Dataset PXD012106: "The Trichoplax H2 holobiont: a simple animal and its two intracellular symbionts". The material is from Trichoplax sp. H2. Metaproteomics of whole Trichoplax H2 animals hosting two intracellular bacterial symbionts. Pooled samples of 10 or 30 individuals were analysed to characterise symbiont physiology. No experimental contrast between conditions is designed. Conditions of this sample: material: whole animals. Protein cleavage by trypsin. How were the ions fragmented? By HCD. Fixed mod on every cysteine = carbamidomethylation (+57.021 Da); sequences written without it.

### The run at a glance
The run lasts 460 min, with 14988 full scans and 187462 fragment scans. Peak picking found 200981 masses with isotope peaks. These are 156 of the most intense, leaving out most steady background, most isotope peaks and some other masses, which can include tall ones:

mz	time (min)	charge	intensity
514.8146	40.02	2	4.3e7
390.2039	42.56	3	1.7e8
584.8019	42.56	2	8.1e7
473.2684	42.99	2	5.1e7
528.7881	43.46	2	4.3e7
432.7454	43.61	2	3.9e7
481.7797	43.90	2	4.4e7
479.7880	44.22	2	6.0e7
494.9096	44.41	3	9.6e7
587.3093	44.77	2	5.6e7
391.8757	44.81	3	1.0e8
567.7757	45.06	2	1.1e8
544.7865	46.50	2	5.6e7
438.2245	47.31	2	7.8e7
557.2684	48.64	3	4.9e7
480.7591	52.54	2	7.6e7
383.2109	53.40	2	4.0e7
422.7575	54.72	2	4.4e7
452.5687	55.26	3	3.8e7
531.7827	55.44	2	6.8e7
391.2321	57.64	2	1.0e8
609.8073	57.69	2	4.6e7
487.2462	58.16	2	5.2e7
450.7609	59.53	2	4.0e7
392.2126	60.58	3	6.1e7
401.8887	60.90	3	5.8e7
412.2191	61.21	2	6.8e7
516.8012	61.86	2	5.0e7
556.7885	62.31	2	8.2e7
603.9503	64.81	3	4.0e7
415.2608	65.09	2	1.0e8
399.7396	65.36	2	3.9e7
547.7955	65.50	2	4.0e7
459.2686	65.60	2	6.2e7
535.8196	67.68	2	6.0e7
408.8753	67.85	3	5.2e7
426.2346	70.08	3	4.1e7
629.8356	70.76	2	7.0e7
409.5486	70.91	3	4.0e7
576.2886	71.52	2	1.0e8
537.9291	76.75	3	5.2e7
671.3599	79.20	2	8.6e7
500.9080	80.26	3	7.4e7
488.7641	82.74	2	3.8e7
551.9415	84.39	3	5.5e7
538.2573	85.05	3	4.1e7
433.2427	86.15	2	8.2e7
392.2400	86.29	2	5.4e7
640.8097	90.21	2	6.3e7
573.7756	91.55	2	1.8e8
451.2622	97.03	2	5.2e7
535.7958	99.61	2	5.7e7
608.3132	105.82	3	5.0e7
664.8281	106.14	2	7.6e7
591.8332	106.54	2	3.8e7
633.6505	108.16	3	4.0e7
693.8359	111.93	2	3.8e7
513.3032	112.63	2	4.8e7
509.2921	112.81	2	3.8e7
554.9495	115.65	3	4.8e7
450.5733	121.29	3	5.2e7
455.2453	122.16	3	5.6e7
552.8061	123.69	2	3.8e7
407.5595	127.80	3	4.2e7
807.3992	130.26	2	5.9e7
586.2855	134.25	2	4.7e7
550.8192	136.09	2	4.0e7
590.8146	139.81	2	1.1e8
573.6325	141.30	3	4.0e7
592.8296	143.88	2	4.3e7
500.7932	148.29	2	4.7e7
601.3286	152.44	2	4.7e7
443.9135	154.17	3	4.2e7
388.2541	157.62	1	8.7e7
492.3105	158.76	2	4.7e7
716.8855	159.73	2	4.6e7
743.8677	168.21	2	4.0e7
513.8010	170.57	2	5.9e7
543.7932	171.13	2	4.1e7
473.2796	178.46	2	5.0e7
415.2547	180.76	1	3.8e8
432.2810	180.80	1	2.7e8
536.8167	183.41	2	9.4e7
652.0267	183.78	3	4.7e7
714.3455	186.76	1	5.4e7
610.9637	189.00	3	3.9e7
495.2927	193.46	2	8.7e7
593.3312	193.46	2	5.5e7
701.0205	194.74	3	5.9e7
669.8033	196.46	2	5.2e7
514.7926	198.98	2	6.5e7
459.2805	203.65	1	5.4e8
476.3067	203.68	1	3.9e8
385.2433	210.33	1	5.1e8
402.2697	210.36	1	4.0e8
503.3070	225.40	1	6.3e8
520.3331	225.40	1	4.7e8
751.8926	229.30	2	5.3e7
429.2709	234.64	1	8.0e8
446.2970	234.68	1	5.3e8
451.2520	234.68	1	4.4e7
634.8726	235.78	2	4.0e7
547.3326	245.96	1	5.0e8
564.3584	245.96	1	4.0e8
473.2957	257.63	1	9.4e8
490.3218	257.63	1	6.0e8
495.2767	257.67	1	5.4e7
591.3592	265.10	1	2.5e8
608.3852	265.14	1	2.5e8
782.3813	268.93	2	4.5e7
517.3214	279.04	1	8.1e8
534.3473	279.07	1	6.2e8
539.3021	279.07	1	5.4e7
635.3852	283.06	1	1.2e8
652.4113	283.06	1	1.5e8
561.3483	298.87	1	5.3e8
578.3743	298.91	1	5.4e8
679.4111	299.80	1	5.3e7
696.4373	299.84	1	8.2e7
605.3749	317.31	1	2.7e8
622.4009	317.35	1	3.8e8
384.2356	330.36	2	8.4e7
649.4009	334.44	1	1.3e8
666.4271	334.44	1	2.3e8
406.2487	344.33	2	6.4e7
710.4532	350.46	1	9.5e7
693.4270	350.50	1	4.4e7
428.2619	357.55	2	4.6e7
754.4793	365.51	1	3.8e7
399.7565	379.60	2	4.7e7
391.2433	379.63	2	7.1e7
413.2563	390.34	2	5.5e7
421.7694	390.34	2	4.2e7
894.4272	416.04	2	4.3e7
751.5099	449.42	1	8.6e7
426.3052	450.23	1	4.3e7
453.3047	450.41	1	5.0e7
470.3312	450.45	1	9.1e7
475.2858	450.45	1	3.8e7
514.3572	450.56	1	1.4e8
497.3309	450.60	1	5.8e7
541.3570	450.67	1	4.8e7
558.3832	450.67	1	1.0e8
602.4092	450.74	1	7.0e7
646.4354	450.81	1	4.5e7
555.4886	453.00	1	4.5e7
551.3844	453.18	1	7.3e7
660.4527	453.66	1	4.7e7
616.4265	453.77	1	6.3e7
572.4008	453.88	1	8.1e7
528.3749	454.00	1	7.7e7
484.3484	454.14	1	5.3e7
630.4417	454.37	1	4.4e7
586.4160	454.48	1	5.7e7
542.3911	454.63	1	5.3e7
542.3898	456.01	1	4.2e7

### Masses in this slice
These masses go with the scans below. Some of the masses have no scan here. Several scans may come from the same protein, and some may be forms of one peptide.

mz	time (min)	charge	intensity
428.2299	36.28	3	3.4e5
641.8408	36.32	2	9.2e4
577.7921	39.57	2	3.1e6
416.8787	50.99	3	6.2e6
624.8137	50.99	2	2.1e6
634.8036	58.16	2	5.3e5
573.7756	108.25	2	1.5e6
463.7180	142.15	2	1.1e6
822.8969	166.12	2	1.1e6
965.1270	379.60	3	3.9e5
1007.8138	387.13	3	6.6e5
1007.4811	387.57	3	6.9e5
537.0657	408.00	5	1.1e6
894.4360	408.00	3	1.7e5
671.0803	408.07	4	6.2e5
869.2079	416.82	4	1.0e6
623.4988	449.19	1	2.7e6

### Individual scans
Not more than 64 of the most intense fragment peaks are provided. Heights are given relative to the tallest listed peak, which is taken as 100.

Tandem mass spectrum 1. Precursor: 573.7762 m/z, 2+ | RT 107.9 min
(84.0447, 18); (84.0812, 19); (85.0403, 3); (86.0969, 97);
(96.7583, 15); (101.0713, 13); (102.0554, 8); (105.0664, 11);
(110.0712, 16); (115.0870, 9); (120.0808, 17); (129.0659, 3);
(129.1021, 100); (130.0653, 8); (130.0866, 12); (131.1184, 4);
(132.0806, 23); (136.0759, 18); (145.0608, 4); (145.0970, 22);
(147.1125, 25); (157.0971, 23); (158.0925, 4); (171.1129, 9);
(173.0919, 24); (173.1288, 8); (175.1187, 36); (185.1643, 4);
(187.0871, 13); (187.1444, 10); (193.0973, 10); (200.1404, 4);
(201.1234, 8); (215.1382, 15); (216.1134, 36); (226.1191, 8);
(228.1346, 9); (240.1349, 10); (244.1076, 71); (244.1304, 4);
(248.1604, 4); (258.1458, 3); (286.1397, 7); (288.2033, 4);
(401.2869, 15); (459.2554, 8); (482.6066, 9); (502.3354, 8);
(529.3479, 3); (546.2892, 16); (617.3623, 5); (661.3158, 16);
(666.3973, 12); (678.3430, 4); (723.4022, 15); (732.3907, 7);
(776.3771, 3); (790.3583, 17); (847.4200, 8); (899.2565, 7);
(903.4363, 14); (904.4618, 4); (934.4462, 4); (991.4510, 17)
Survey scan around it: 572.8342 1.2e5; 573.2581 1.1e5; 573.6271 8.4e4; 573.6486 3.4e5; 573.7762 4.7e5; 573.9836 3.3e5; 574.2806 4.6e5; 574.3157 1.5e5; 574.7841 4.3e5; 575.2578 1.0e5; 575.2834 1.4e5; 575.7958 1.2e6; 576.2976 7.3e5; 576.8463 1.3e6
Candidate peptides:
* GWLEDSPNTK [very high, 99%]
Identified fragments: y1 +K (147.11); y2 +T (248.16); y4 +PN (459.26); y5 +S (546.29); y6 +D (661.32); y7 +E (790.36); y8 +L (903.44); b2 +GW (244.11); y1-H2O (129.10); y1-NH3 (130.09); a2 (216.11); imm(E-H2O) (84.04); imm(K-NH3) (84.08); imm(L/I) (86.10); imm(E) (102.06)
Likely also present: GVGSDDDTLIR/2 at m/z 574.28, with b2 (157.10); y1 (175.12); y2 (288.20); y3 (401.29); y4 (502.34); y5 (617.36); y6 (732.39); y7 (847.42); y8 (934.45)

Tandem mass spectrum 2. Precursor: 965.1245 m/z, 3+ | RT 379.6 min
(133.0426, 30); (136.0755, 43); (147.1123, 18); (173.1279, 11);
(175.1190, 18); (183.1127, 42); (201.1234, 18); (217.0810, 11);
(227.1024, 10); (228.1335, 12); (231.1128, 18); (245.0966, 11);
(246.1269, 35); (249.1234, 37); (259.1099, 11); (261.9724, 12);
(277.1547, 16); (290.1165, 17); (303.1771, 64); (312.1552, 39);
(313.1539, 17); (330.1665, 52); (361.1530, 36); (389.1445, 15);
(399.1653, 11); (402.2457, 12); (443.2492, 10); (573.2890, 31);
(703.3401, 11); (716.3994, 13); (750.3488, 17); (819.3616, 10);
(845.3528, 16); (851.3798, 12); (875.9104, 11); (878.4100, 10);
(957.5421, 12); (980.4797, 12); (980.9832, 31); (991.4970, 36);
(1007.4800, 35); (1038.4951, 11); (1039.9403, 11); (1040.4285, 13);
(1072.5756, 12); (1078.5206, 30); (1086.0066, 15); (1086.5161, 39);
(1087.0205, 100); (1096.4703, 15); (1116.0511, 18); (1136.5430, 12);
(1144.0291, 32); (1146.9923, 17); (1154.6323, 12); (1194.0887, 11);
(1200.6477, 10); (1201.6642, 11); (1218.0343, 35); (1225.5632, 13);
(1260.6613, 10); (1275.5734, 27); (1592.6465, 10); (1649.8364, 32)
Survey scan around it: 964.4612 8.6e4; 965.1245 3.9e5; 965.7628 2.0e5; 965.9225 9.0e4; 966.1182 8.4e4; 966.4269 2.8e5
Candidate peptides:
* EFACNGTVVEHPEYGLVLQFQGDQR [high, 90%]
Identified fragments: y1 +R (175.12); y2 +Q (303.18); y6 (750.35); y7 +Q (878.41); y8 +L (991.50); y11 +GLV (1260.66); y14 +PEY (1649.84); b2-H2O (259.11); a2 (249.12); imm(C(cam)) (133.04); imm(Y) (136.08)
Likely also present: LSELYNPDGEDDNEVKDQINSLINR/3 at m/z 964.13, with b2 (201.12); b3 (330.17); y3 (402.25); b4 (443.25); y6 (716.40); y8 (957.54); y9 (1072.58)

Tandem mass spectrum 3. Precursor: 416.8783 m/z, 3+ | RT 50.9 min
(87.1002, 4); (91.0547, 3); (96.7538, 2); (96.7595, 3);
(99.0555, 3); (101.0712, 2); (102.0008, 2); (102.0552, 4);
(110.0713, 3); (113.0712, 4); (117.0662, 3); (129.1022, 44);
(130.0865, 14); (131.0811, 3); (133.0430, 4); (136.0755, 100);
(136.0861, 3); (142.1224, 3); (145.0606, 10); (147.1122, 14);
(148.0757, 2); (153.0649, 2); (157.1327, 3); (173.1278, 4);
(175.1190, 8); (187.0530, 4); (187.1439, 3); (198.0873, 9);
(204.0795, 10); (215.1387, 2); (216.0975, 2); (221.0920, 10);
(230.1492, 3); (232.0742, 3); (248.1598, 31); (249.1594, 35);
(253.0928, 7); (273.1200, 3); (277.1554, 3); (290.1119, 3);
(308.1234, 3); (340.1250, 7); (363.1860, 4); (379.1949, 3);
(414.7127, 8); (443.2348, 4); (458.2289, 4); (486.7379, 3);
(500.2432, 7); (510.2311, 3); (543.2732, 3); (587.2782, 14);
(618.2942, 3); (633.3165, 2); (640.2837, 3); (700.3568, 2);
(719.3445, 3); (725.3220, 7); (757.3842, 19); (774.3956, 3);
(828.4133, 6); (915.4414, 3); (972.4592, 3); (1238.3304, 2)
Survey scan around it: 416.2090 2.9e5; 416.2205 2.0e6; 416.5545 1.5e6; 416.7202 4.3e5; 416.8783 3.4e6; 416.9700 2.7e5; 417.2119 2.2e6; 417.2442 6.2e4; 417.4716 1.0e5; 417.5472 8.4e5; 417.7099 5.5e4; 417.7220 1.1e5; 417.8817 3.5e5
Candidate peptides:
* IYGSAGISHDTK [very high, 99%]
Identified fragments: y1 +K (147.11); y2 +T (248.16); y3 +D (363.19); y4 +H (500.24); y5 +S (587.28); y6 +I (700.36); y7 +G (757.38); y7 2+ (379.19); y8 +A (828.41); y8 2+ (414.71); y9 +S (915.44); y9 2+ (458.23); y10 +G (972.46); y10 2+ (486.74); b2 +IY (277.16); y1-H2O (129.10); y1-NH3 (130.09); y2-H2O (230.15); a2 (249.16); int(GS-CO) (117.07); int(GS) (145.06); int(GSA-H2O) (198.09); int(GSA) (216.10); int(YG) (221.09); int(HD) (253.09); int(GSAG) (273.12); int(YGS-H2O) (290.11); int(YGS) (308.12); int(SHD) (340.13); imm(H) (110.07); imm(Y) (136.08)

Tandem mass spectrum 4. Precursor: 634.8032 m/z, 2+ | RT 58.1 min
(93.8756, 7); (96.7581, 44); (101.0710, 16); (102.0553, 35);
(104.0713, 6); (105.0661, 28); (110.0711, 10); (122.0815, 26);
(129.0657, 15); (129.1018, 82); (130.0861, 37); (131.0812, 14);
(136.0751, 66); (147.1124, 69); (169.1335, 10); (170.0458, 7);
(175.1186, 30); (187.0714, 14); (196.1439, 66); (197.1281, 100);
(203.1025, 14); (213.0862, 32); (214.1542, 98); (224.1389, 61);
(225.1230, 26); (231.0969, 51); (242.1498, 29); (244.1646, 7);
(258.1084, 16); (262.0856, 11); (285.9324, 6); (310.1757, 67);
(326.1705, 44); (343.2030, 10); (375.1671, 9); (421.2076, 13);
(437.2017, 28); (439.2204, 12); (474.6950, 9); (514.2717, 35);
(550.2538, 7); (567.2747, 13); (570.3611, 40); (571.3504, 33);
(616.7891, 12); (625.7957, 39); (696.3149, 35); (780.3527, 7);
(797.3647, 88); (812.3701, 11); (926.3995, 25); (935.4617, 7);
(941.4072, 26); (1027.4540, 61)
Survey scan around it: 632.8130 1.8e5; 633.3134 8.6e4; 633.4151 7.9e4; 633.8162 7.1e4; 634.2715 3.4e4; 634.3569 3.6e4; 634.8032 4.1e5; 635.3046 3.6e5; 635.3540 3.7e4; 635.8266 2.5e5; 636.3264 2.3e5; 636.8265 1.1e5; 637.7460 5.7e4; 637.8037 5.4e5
Candidate peptides: unassigned

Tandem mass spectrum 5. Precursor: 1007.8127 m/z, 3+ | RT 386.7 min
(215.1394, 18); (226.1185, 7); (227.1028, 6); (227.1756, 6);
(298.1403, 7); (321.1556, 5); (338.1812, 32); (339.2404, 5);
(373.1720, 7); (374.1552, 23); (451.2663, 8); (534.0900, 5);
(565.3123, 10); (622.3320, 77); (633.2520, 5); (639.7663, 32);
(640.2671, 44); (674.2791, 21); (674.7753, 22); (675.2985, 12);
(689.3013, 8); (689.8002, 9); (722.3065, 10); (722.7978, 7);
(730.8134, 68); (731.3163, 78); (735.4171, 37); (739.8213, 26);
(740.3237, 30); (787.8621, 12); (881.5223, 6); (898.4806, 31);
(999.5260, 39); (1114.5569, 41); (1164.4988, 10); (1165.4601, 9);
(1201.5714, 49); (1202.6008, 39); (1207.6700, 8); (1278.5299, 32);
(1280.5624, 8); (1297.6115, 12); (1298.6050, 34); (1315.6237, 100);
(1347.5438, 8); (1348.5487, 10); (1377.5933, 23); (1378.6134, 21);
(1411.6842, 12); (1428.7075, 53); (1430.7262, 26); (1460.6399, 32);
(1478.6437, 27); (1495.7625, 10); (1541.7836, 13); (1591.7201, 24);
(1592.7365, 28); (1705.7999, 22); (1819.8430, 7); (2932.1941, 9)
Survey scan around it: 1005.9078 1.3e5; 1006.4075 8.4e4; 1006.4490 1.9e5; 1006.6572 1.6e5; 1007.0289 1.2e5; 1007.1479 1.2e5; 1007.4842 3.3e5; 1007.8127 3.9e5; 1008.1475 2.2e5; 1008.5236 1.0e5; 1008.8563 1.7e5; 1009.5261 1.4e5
Candidate peptides:
* LSGDFERNDEDVTIINSDTYLGNIYR via the M+2 peak [very high, 99%]
Identified fragments: y2 +YR (338.18); y3 +I (451.27); y4 +N (565.31); y5 +G (622.33); y6 +L (735.42); y7 +Y (898.48); y8 +T (999.53); y9 +D (1114.56); y10 +S (1201.57); y11 +N (1315.62); y12 +I (1428.71); y13 +I (1541.78); b4 (373.17); b11 (1278.53); b11 2+ (639.77); b12 +V (1377.59); b12 2+ (689.30); b13 +T (1478.64); b13 2+ (739.82); b14 +I (1591.72); y2-NH3 (321.16); y11-H2O (1297.61); y11-NH3 (1298.61); y12-NH3 (1411.68); b13-H2O (1460.64); b13-H2O 2+ (730.81); b13-NH3 2+ (731.32); b14-NH3 2+ (787.86); int(TI) (215.14); int(II) (227.18); b11 2+ 13C (640.27); b12 2+ 13C (689.80); b13 2+ 13C (740.32); b14 13C (1592.74)

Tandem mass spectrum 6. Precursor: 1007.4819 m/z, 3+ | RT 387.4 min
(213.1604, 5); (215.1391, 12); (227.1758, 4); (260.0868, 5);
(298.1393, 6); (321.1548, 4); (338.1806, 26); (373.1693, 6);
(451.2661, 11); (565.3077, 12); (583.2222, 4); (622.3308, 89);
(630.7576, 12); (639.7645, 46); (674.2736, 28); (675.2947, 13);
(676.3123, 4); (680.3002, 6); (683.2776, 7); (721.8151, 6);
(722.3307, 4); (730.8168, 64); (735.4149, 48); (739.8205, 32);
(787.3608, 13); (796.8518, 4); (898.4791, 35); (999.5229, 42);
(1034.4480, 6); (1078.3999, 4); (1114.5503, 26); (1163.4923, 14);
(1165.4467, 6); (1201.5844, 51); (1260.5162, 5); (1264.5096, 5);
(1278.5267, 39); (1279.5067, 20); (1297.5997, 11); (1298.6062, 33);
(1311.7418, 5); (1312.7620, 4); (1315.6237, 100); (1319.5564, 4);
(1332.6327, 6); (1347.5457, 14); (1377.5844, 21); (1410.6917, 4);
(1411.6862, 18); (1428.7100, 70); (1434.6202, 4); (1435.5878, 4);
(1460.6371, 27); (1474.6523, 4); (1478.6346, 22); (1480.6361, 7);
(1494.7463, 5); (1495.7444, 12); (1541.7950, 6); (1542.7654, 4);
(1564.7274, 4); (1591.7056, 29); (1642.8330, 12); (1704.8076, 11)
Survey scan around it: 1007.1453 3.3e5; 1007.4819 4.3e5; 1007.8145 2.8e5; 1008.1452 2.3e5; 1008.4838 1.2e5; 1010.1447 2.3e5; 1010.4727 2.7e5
Candidate peptides:
* LSGDFERNDEDVTIINSDTYLGNIYR via the M+1 peak [very high, 99%]
Identified fragments: y2 +YR (338.18); y3 +I (451.27); y4 +N (565.31); y5 +G (622.33); y6 +L (735.41); y7 +Y (898.48); y8 +T (999.52); y9 +D (1114.55); y10 +S (1201.58); y11 +N (1315.62); y12 +I (1428.71); y13 +I (1541.80); y14 +T (1642.83); b4 (373.17); b9 (1034.45); b10 +E (1163.49); b11 +D (1278.53); b11 2+ (639.76); b12 +V (1377.58); b13 +T (1478.63); b13 2+ (739.82); b14 +I (1591.71); b15 +I (1704.81); y2-NH3 (321.15); y11-H2O (1297.60); y11-NH3 (1298.61); y12-H2O (1410.69); y12-NH3 (1411.69); b7-H2O (787.36); b11-H2O (1260.52); b11-H2O 2+ (630.76); b12-H2O 2+ (680.30); b13-H2O (1460.64); b13-H2O 2+ (730.82); b24-H2O 2+ (1332.63); int(TI) (215.14); int(II) (227.18); int(SGD) (260.09)

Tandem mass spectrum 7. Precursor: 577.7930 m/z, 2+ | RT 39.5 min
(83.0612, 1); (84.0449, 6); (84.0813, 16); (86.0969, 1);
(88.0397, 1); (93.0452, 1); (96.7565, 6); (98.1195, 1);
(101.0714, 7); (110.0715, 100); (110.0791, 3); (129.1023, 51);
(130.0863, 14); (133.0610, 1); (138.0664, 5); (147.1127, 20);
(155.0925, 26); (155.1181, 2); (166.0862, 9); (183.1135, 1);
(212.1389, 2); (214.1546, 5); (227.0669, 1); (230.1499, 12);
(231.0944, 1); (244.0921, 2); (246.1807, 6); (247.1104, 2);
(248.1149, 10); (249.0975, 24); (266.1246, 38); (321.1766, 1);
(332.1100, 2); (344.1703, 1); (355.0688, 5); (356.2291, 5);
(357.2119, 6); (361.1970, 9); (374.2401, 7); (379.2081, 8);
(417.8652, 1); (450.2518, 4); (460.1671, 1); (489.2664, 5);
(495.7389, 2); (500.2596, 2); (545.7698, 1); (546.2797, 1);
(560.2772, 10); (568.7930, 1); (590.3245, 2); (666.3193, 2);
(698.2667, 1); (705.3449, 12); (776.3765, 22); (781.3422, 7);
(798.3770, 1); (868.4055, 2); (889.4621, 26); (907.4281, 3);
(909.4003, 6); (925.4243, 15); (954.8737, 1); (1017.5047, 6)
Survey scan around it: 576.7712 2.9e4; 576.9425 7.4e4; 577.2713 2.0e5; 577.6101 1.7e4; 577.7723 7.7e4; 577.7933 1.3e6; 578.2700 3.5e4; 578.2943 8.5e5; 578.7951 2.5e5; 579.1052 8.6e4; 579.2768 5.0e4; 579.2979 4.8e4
Candidate peptides:
* HQIASEDQVK [very high, 99%]
Identified fragments: y1 +K (147.11); y2 +V (246.18); y3 +Q (374.24); y4 +D (489.27); y6 +SE (705.34); y7 +A (776.38); y8 +I (889.46); b2 +HQ (266.12); b3 +I (379.21); b6 +ASE (666.32); b7 +D (781.34); b8 +Q (909.40); y1-H2O (129.10); y1-NH3 (130.09); y3-H2O (356.23); y3-NH3 (357.21); y6-H2O 2+ (344.17); y9-H2O 2+ (500.26); b2-H2O (248.11); b2-NH3 (249.10); b3-H2O (361.20); b9-H2O 2+ (495.74); parent-H2O 2+ (568.79); int(DQ) (244.09); int(SED) (332.11); int(SEDQ) (460.17); imm(E-H2O) (84.04); imm(K-NH3) (84.08); imm(L/I) (86.10); imm(D) (88.04); imm(Q) (101.07); imm(H) (110.07)

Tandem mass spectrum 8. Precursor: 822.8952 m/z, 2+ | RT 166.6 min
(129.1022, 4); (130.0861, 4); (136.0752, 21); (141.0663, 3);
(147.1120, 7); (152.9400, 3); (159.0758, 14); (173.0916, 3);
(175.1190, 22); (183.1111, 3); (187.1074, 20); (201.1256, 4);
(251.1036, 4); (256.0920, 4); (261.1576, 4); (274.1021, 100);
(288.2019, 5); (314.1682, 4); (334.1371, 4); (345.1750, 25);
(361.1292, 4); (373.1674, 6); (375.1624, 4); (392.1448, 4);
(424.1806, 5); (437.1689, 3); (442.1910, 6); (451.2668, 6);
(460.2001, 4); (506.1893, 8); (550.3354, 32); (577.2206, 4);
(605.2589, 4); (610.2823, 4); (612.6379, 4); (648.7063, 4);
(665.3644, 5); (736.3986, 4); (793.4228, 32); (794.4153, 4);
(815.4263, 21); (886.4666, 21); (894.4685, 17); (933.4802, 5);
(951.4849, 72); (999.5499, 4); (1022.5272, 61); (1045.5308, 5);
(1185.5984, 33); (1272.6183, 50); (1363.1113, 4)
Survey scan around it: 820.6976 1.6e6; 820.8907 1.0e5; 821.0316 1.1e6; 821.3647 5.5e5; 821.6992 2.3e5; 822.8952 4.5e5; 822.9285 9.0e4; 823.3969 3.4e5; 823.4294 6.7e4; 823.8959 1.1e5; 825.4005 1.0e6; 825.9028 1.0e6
Candidate peptides:
* TGDVSYAGTGADVYIR [very high, 99%]
Identified fragments: y1 +R (175.12); y2 +I (288.20); y3 +Y (451.27); y4 +V (550.34); y5 +D (665.36); y6 +A (736.40); y7 +G (793.42); y8 +T (894.47); y9 +G (951.48); y10 +A (1022.53); y11 +Y (1185.60); y12 +S (1272.62); b2 +TG (159.08); b3 +D (274.10); b4 +V (373.17); b5 +S (460.20); y9-H2O (933.48); b2-H2O (141.07); b3-H2O (256.09); b5-H2O (442.19); b6-H2O (605.26); a4 (345.18); int(VS) (187.11); int(SY) (251.10); imm(Y) (136.08)

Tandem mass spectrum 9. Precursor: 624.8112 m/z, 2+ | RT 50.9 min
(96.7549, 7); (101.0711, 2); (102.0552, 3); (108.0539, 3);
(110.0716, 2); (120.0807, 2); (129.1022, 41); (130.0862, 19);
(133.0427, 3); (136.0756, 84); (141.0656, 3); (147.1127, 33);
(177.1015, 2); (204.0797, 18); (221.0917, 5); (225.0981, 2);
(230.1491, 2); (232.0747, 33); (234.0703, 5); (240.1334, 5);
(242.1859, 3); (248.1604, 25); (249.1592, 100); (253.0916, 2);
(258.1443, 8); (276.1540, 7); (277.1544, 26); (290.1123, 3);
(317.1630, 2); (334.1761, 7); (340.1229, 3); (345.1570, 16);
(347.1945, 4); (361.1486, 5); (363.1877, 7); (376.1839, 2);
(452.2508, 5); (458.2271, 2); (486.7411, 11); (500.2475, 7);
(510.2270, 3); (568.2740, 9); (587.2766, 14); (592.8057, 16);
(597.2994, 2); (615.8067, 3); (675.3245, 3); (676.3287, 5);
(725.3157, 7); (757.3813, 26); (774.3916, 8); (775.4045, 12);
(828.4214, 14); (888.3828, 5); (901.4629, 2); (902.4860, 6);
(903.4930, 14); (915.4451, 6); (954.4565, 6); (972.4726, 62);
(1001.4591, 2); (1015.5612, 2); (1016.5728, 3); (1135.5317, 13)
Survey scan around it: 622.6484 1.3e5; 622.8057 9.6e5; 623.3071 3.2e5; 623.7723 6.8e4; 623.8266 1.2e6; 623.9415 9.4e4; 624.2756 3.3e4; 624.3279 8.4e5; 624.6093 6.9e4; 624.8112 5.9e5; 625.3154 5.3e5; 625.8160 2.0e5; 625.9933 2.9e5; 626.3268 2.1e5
Same neutral mass as scan 3, at another charge and at about the same time. Shared peaks include scan 3's y4, y5, y7, y8, y9, y9 2+, y10 and y10 2+.
Candidate peptides:
* IYGSAGISHDTK [high, 90%]
Identified fragments: y1 +K (147.11); y2 +T (248.16); y3 +D (363.19); y4 +H (500.25); y5 +S (587.28); y7 +GI (757.38); y8 +A (828.42); y9 +S (915.45); y9 2+ (458.23); y10 +G (972.47); y10 2+ (486.74); y11 +Y (1135.53); y11 2+ (568.27); b2 +IY (277.15); b3 +G (334.18); b10 (1001.46); y1-H2O (129.10); y1-NH3 (130.09); y2-H2O (230.15); y10-H2O (954.46); a2 (249.16); parent-H2O 2+ (615.81); int(YG) (221.09); int(SH) (225.10); int(GIS-H2O) (240.13); int(HD) (253.09); int(GIS) (258.14); int(SHD) (340.12); imm(H) (110.07); imm(Y) (136.08)

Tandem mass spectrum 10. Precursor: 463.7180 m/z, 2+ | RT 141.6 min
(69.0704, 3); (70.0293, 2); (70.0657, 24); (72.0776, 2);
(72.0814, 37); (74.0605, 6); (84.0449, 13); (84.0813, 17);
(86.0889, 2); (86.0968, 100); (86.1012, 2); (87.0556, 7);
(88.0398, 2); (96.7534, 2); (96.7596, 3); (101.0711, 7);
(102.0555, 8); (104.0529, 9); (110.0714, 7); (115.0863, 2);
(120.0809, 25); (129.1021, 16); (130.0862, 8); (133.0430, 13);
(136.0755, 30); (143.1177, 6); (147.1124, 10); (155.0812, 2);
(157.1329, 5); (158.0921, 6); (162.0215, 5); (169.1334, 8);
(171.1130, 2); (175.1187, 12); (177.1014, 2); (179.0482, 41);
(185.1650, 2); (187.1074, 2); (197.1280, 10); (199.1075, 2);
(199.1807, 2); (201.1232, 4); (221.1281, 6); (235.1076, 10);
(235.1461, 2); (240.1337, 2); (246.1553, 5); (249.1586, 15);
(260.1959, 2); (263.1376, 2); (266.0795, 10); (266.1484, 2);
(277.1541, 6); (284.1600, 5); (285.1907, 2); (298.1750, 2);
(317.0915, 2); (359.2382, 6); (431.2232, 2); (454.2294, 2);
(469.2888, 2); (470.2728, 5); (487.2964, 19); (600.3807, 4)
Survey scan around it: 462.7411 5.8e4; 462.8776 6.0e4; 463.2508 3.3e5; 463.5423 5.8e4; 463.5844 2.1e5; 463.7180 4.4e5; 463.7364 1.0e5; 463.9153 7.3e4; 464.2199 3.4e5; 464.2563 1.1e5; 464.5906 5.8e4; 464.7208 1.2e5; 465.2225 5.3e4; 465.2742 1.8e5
Candidate peptides:
* YLTPVSSC [high, 85%]
Identified fragments: y1 +C (179.05); y2 +S (266.08); b2 +YL (277.15); a2 (249.16); int(PV-CO) (169.13); int(TP-CO) (171.11); int(VS) (187.11); int(PV) (197.13); int(TP) (199.11); int(PVS-H2O) (266.15); int(PVS) (284.16); int(TPV) (298.18); imm(P) (70.07); imm(V) (72.08); imm(T) (74.06); imm(L/I) (86.10); imm(C(cam)) (133.04); imm(Y) (136.08)

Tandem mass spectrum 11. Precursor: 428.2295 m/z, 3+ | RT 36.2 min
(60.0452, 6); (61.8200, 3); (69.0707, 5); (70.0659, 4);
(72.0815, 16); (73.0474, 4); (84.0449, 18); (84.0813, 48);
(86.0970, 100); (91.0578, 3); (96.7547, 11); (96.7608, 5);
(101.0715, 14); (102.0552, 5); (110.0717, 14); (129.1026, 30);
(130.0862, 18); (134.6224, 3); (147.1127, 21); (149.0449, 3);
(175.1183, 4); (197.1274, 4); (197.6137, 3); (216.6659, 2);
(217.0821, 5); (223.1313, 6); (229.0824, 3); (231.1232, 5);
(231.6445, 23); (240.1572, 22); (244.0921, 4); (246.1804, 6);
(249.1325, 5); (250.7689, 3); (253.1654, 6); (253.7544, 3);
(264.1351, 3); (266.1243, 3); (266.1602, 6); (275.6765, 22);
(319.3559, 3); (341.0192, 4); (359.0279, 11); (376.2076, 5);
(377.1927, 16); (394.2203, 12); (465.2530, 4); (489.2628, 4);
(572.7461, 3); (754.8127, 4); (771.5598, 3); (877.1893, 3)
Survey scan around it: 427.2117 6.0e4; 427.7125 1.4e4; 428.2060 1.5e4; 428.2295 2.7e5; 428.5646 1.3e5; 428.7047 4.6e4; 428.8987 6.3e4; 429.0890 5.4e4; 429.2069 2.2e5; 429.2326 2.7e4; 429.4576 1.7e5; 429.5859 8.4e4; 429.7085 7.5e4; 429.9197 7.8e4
Against scan 7, this peptide measures about 128.10 Da heavier. Shared peaks include that scan's y1, y2 and y4. Shifted by that mass: scan 7's b2 to 394.22 (b3 here).
Candidate peptides:
* KHQIASEDQVK [very high, 99%]
Identified fragments: y1 +K (147.11); y2 +V (246.18); y4 +DQ (489.26); b2 +KH (266.16); b3 +Q (394.22); b3 2+ (197.61); y1-H2O (129.10); y1-NH3 (130.09); b2-NH3 (249.13); b3-H2O (376.21); b3-NH3 (377.19); int(SE) (217.08); int(DQ) (244.09); int(HQ) (266.12); imm(S) (60.05); imm(V) (72.08); imm(E-H2O) (84.04); imm(K-NH3) (84.08); imm(L/I) (86.10); imm(Q) (101.07); imm(E) (102.06); imm(H) (110.07)

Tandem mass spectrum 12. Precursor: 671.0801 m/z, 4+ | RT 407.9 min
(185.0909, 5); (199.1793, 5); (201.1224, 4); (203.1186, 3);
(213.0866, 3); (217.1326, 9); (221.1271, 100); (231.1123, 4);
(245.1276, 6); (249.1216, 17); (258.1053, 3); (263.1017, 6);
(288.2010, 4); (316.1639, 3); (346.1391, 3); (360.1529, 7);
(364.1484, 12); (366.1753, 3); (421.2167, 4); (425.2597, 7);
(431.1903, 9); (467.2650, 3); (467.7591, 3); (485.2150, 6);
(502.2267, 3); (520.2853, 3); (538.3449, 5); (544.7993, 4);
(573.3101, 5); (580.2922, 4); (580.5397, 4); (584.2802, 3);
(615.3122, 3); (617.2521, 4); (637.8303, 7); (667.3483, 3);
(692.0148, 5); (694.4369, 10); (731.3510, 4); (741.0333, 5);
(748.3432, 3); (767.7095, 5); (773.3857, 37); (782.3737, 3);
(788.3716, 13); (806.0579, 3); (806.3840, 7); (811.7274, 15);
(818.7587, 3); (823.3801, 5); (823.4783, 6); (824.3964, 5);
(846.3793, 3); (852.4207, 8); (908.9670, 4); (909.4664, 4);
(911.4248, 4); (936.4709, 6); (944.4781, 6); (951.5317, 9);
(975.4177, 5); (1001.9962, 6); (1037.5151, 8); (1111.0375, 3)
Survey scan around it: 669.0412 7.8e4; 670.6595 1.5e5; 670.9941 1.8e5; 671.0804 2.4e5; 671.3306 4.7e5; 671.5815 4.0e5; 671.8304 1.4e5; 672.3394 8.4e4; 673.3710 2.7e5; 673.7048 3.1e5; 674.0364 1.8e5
Candidate peptides:
* TFDPFADALKGEDEGHQEGVIHIR [very high, 99%]
Identified fragments: y2 +IR (288.20); y3 +H (425.26); y4 +I (538.34); y6 +GV (694.44); y7 +E (823.48); y8 +Q (951.53); y9 2+ +H (544.80); y10 2+ +G (573.31); y11 2+ +E (637.83); y14 2+ +GED (788.37); y15 2+ +K (852.42); y16 2+ +L (908.97); y17 2+ +A (944.48); y18 2+ +D (1002.00); y19 2+ +A (1037.52); y19 3+ (692.01); y20 2+ +F (1111.04); y20 3+ (741.03); y21 3+ +P (773.39); y21 4+ (580.29); y22 3+ +D (811.73); b2 +TF (249.12); b3 +D (364.15); y8-H2O 2+ (467.27); y8-NH3 2+ (467.76); b2-H2O (231.11); b3-H2O (346.14); a2 (221.13); int(DP-CO) (185.09); int(DP) (213.09); int(PF-CO) (217.13); int(PF) (245.13); int(QE) (258.11); int(FD) (263.10); int(PFA) (316.16); int(FDP) (360.15); int(DPFA) (431.19); int(PFADA) (502.23); int(PFADAL) (615.31); y21 4+ 13C (580.54); y16 2+ 13C (909.47)

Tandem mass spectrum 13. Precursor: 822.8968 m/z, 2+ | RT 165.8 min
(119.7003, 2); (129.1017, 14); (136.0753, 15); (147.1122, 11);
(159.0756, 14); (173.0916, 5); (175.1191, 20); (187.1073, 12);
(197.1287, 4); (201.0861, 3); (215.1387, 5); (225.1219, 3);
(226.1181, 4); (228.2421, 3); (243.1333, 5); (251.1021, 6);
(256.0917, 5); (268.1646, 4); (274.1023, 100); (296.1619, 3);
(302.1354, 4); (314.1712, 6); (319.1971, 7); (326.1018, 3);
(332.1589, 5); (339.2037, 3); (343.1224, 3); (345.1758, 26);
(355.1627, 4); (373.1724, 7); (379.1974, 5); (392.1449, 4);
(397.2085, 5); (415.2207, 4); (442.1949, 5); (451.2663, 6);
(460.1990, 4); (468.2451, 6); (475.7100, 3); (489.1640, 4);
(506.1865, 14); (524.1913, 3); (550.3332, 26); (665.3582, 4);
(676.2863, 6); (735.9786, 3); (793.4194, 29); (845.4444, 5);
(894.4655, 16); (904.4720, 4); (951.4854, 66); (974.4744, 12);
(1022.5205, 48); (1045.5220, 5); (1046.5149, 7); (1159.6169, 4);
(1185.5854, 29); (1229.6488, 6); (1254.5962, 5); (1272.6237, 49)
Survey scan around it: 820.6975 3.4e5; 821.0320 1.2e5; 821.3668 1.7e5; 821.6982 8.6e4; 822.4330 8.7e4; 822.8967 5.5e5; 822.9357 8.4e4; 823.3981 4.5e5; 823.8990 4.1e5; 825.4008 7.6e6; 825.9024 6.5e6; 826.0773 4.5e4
The same precursor as scan 8. Shared peaks include scan 8's y4, y5, y7, y8, y9, y10, y11 and y12.
Candidate peptides:
* TGDVSYAGTGADVYIR [very high, 99%]
Identified fragments: y1 +R (175.12); y3 +YI (451.27); y4 +V (550.33); y5 +D (665.36); y7 +GA (793.42); y8 +T (894.47); y9 +G (951.49); y10 +A (1022.52); y11 +Y (1185.59); y12 +S (1272.62); b2 +TG (159.08); b3 +D (274.10); b4 +V (373.17); b5 +S (460.20); y12-H2O (1254.60); b3-H2O (256.09); b4-H2O (355.16); b5-H2O (442.19); b7-H2O (676.29); a4 (345.18); int(VS) (187.11); int(SY) (251.10); int(DVS) (302.14); imm(Y) (136.08)

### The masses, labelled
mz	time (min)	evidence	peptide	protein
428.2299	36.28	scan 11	KHQIASEDQVK	Eukaryotic translation initiation factor eIF1 (B3RRG3)
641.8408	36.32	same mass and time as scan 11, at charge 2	KHQIASEDQVK	Eukaryotic translation initiation factor eIF1 (B3RRG3)
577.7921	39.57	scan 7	HQIASEDQVK	Eukaryotic translation initiation factor eIF1 (B3RRG3)
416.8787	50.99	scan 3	IYGSAGISHDTK	PLAT domain-containing protein (B3S1S4)
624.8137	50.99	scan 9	IYGSAGISHDTK	PLAT domain-containing protein (B3S1S4)
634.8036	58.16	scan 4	not assigned	-
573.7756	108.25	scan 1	GWLEDSPNTK	PLAT domain-containing protein (B3S1S4)
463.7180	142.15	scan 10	YLTPVSSC	PLAT domain-containing protein (B3S1S4)
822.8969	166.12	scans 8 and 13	TGDVSYAGTGADVYIR	PLAT domain-containing protein (B3S1S4)
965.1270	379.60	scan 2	EFACNGTVVEHPEYGLVLQFQGDQR	Eukaryotic translation initiation factor eIF1 (B3RRG3)
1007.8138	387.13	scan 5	LSGDFERNDEDVTIINSDTYLGNIYR via the M+2 peak	PLAT domain-containing protein (B3S1S4)
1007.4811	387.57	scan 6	LSGDFERNDEDVTIINSDTYLGNIYR via the M+1 peak	PLAT domain-containing protein (B3S1S4)
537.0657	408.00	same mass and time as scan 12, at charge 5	TFDPFADALKGEDEGHQEGVIHIR	Eukaryotic translation initiation factor eIF1 (B3RRG3)
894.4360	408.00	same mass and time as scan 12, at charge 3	TFDPFADALKGEDEGHQEGVIHIR	Eukaryotic translation initiation factor eIF1 (B3RRG3)
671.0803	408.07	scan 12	TFDPFADALKGEDEGHQEGVIHIR	Eukaryotic translation initiation factor eIF1 (B3RRG3)
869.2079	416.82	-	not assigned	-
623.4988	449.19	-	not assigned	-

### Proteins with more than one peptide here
- Scans 1, 3, 5, 6, 8, 9, 10 and 13: 5 peptides of PLAT domain-containing protein (TRIADDRAFT_64060, B3S1S4, Trichoplax adhaerens). These scans cover residues 370-423 and 458-475 of its 475 residues.
- Scans 2, 7, 11 and 12: 4 peptides of Eukaryotic translation initiation factor eIF1 (TRIADDRAFT_63244, B3RRG3, Trichoplax adhaerens). These scans cover residues 10-33, 65-89 and 98-108 of its 112 residues.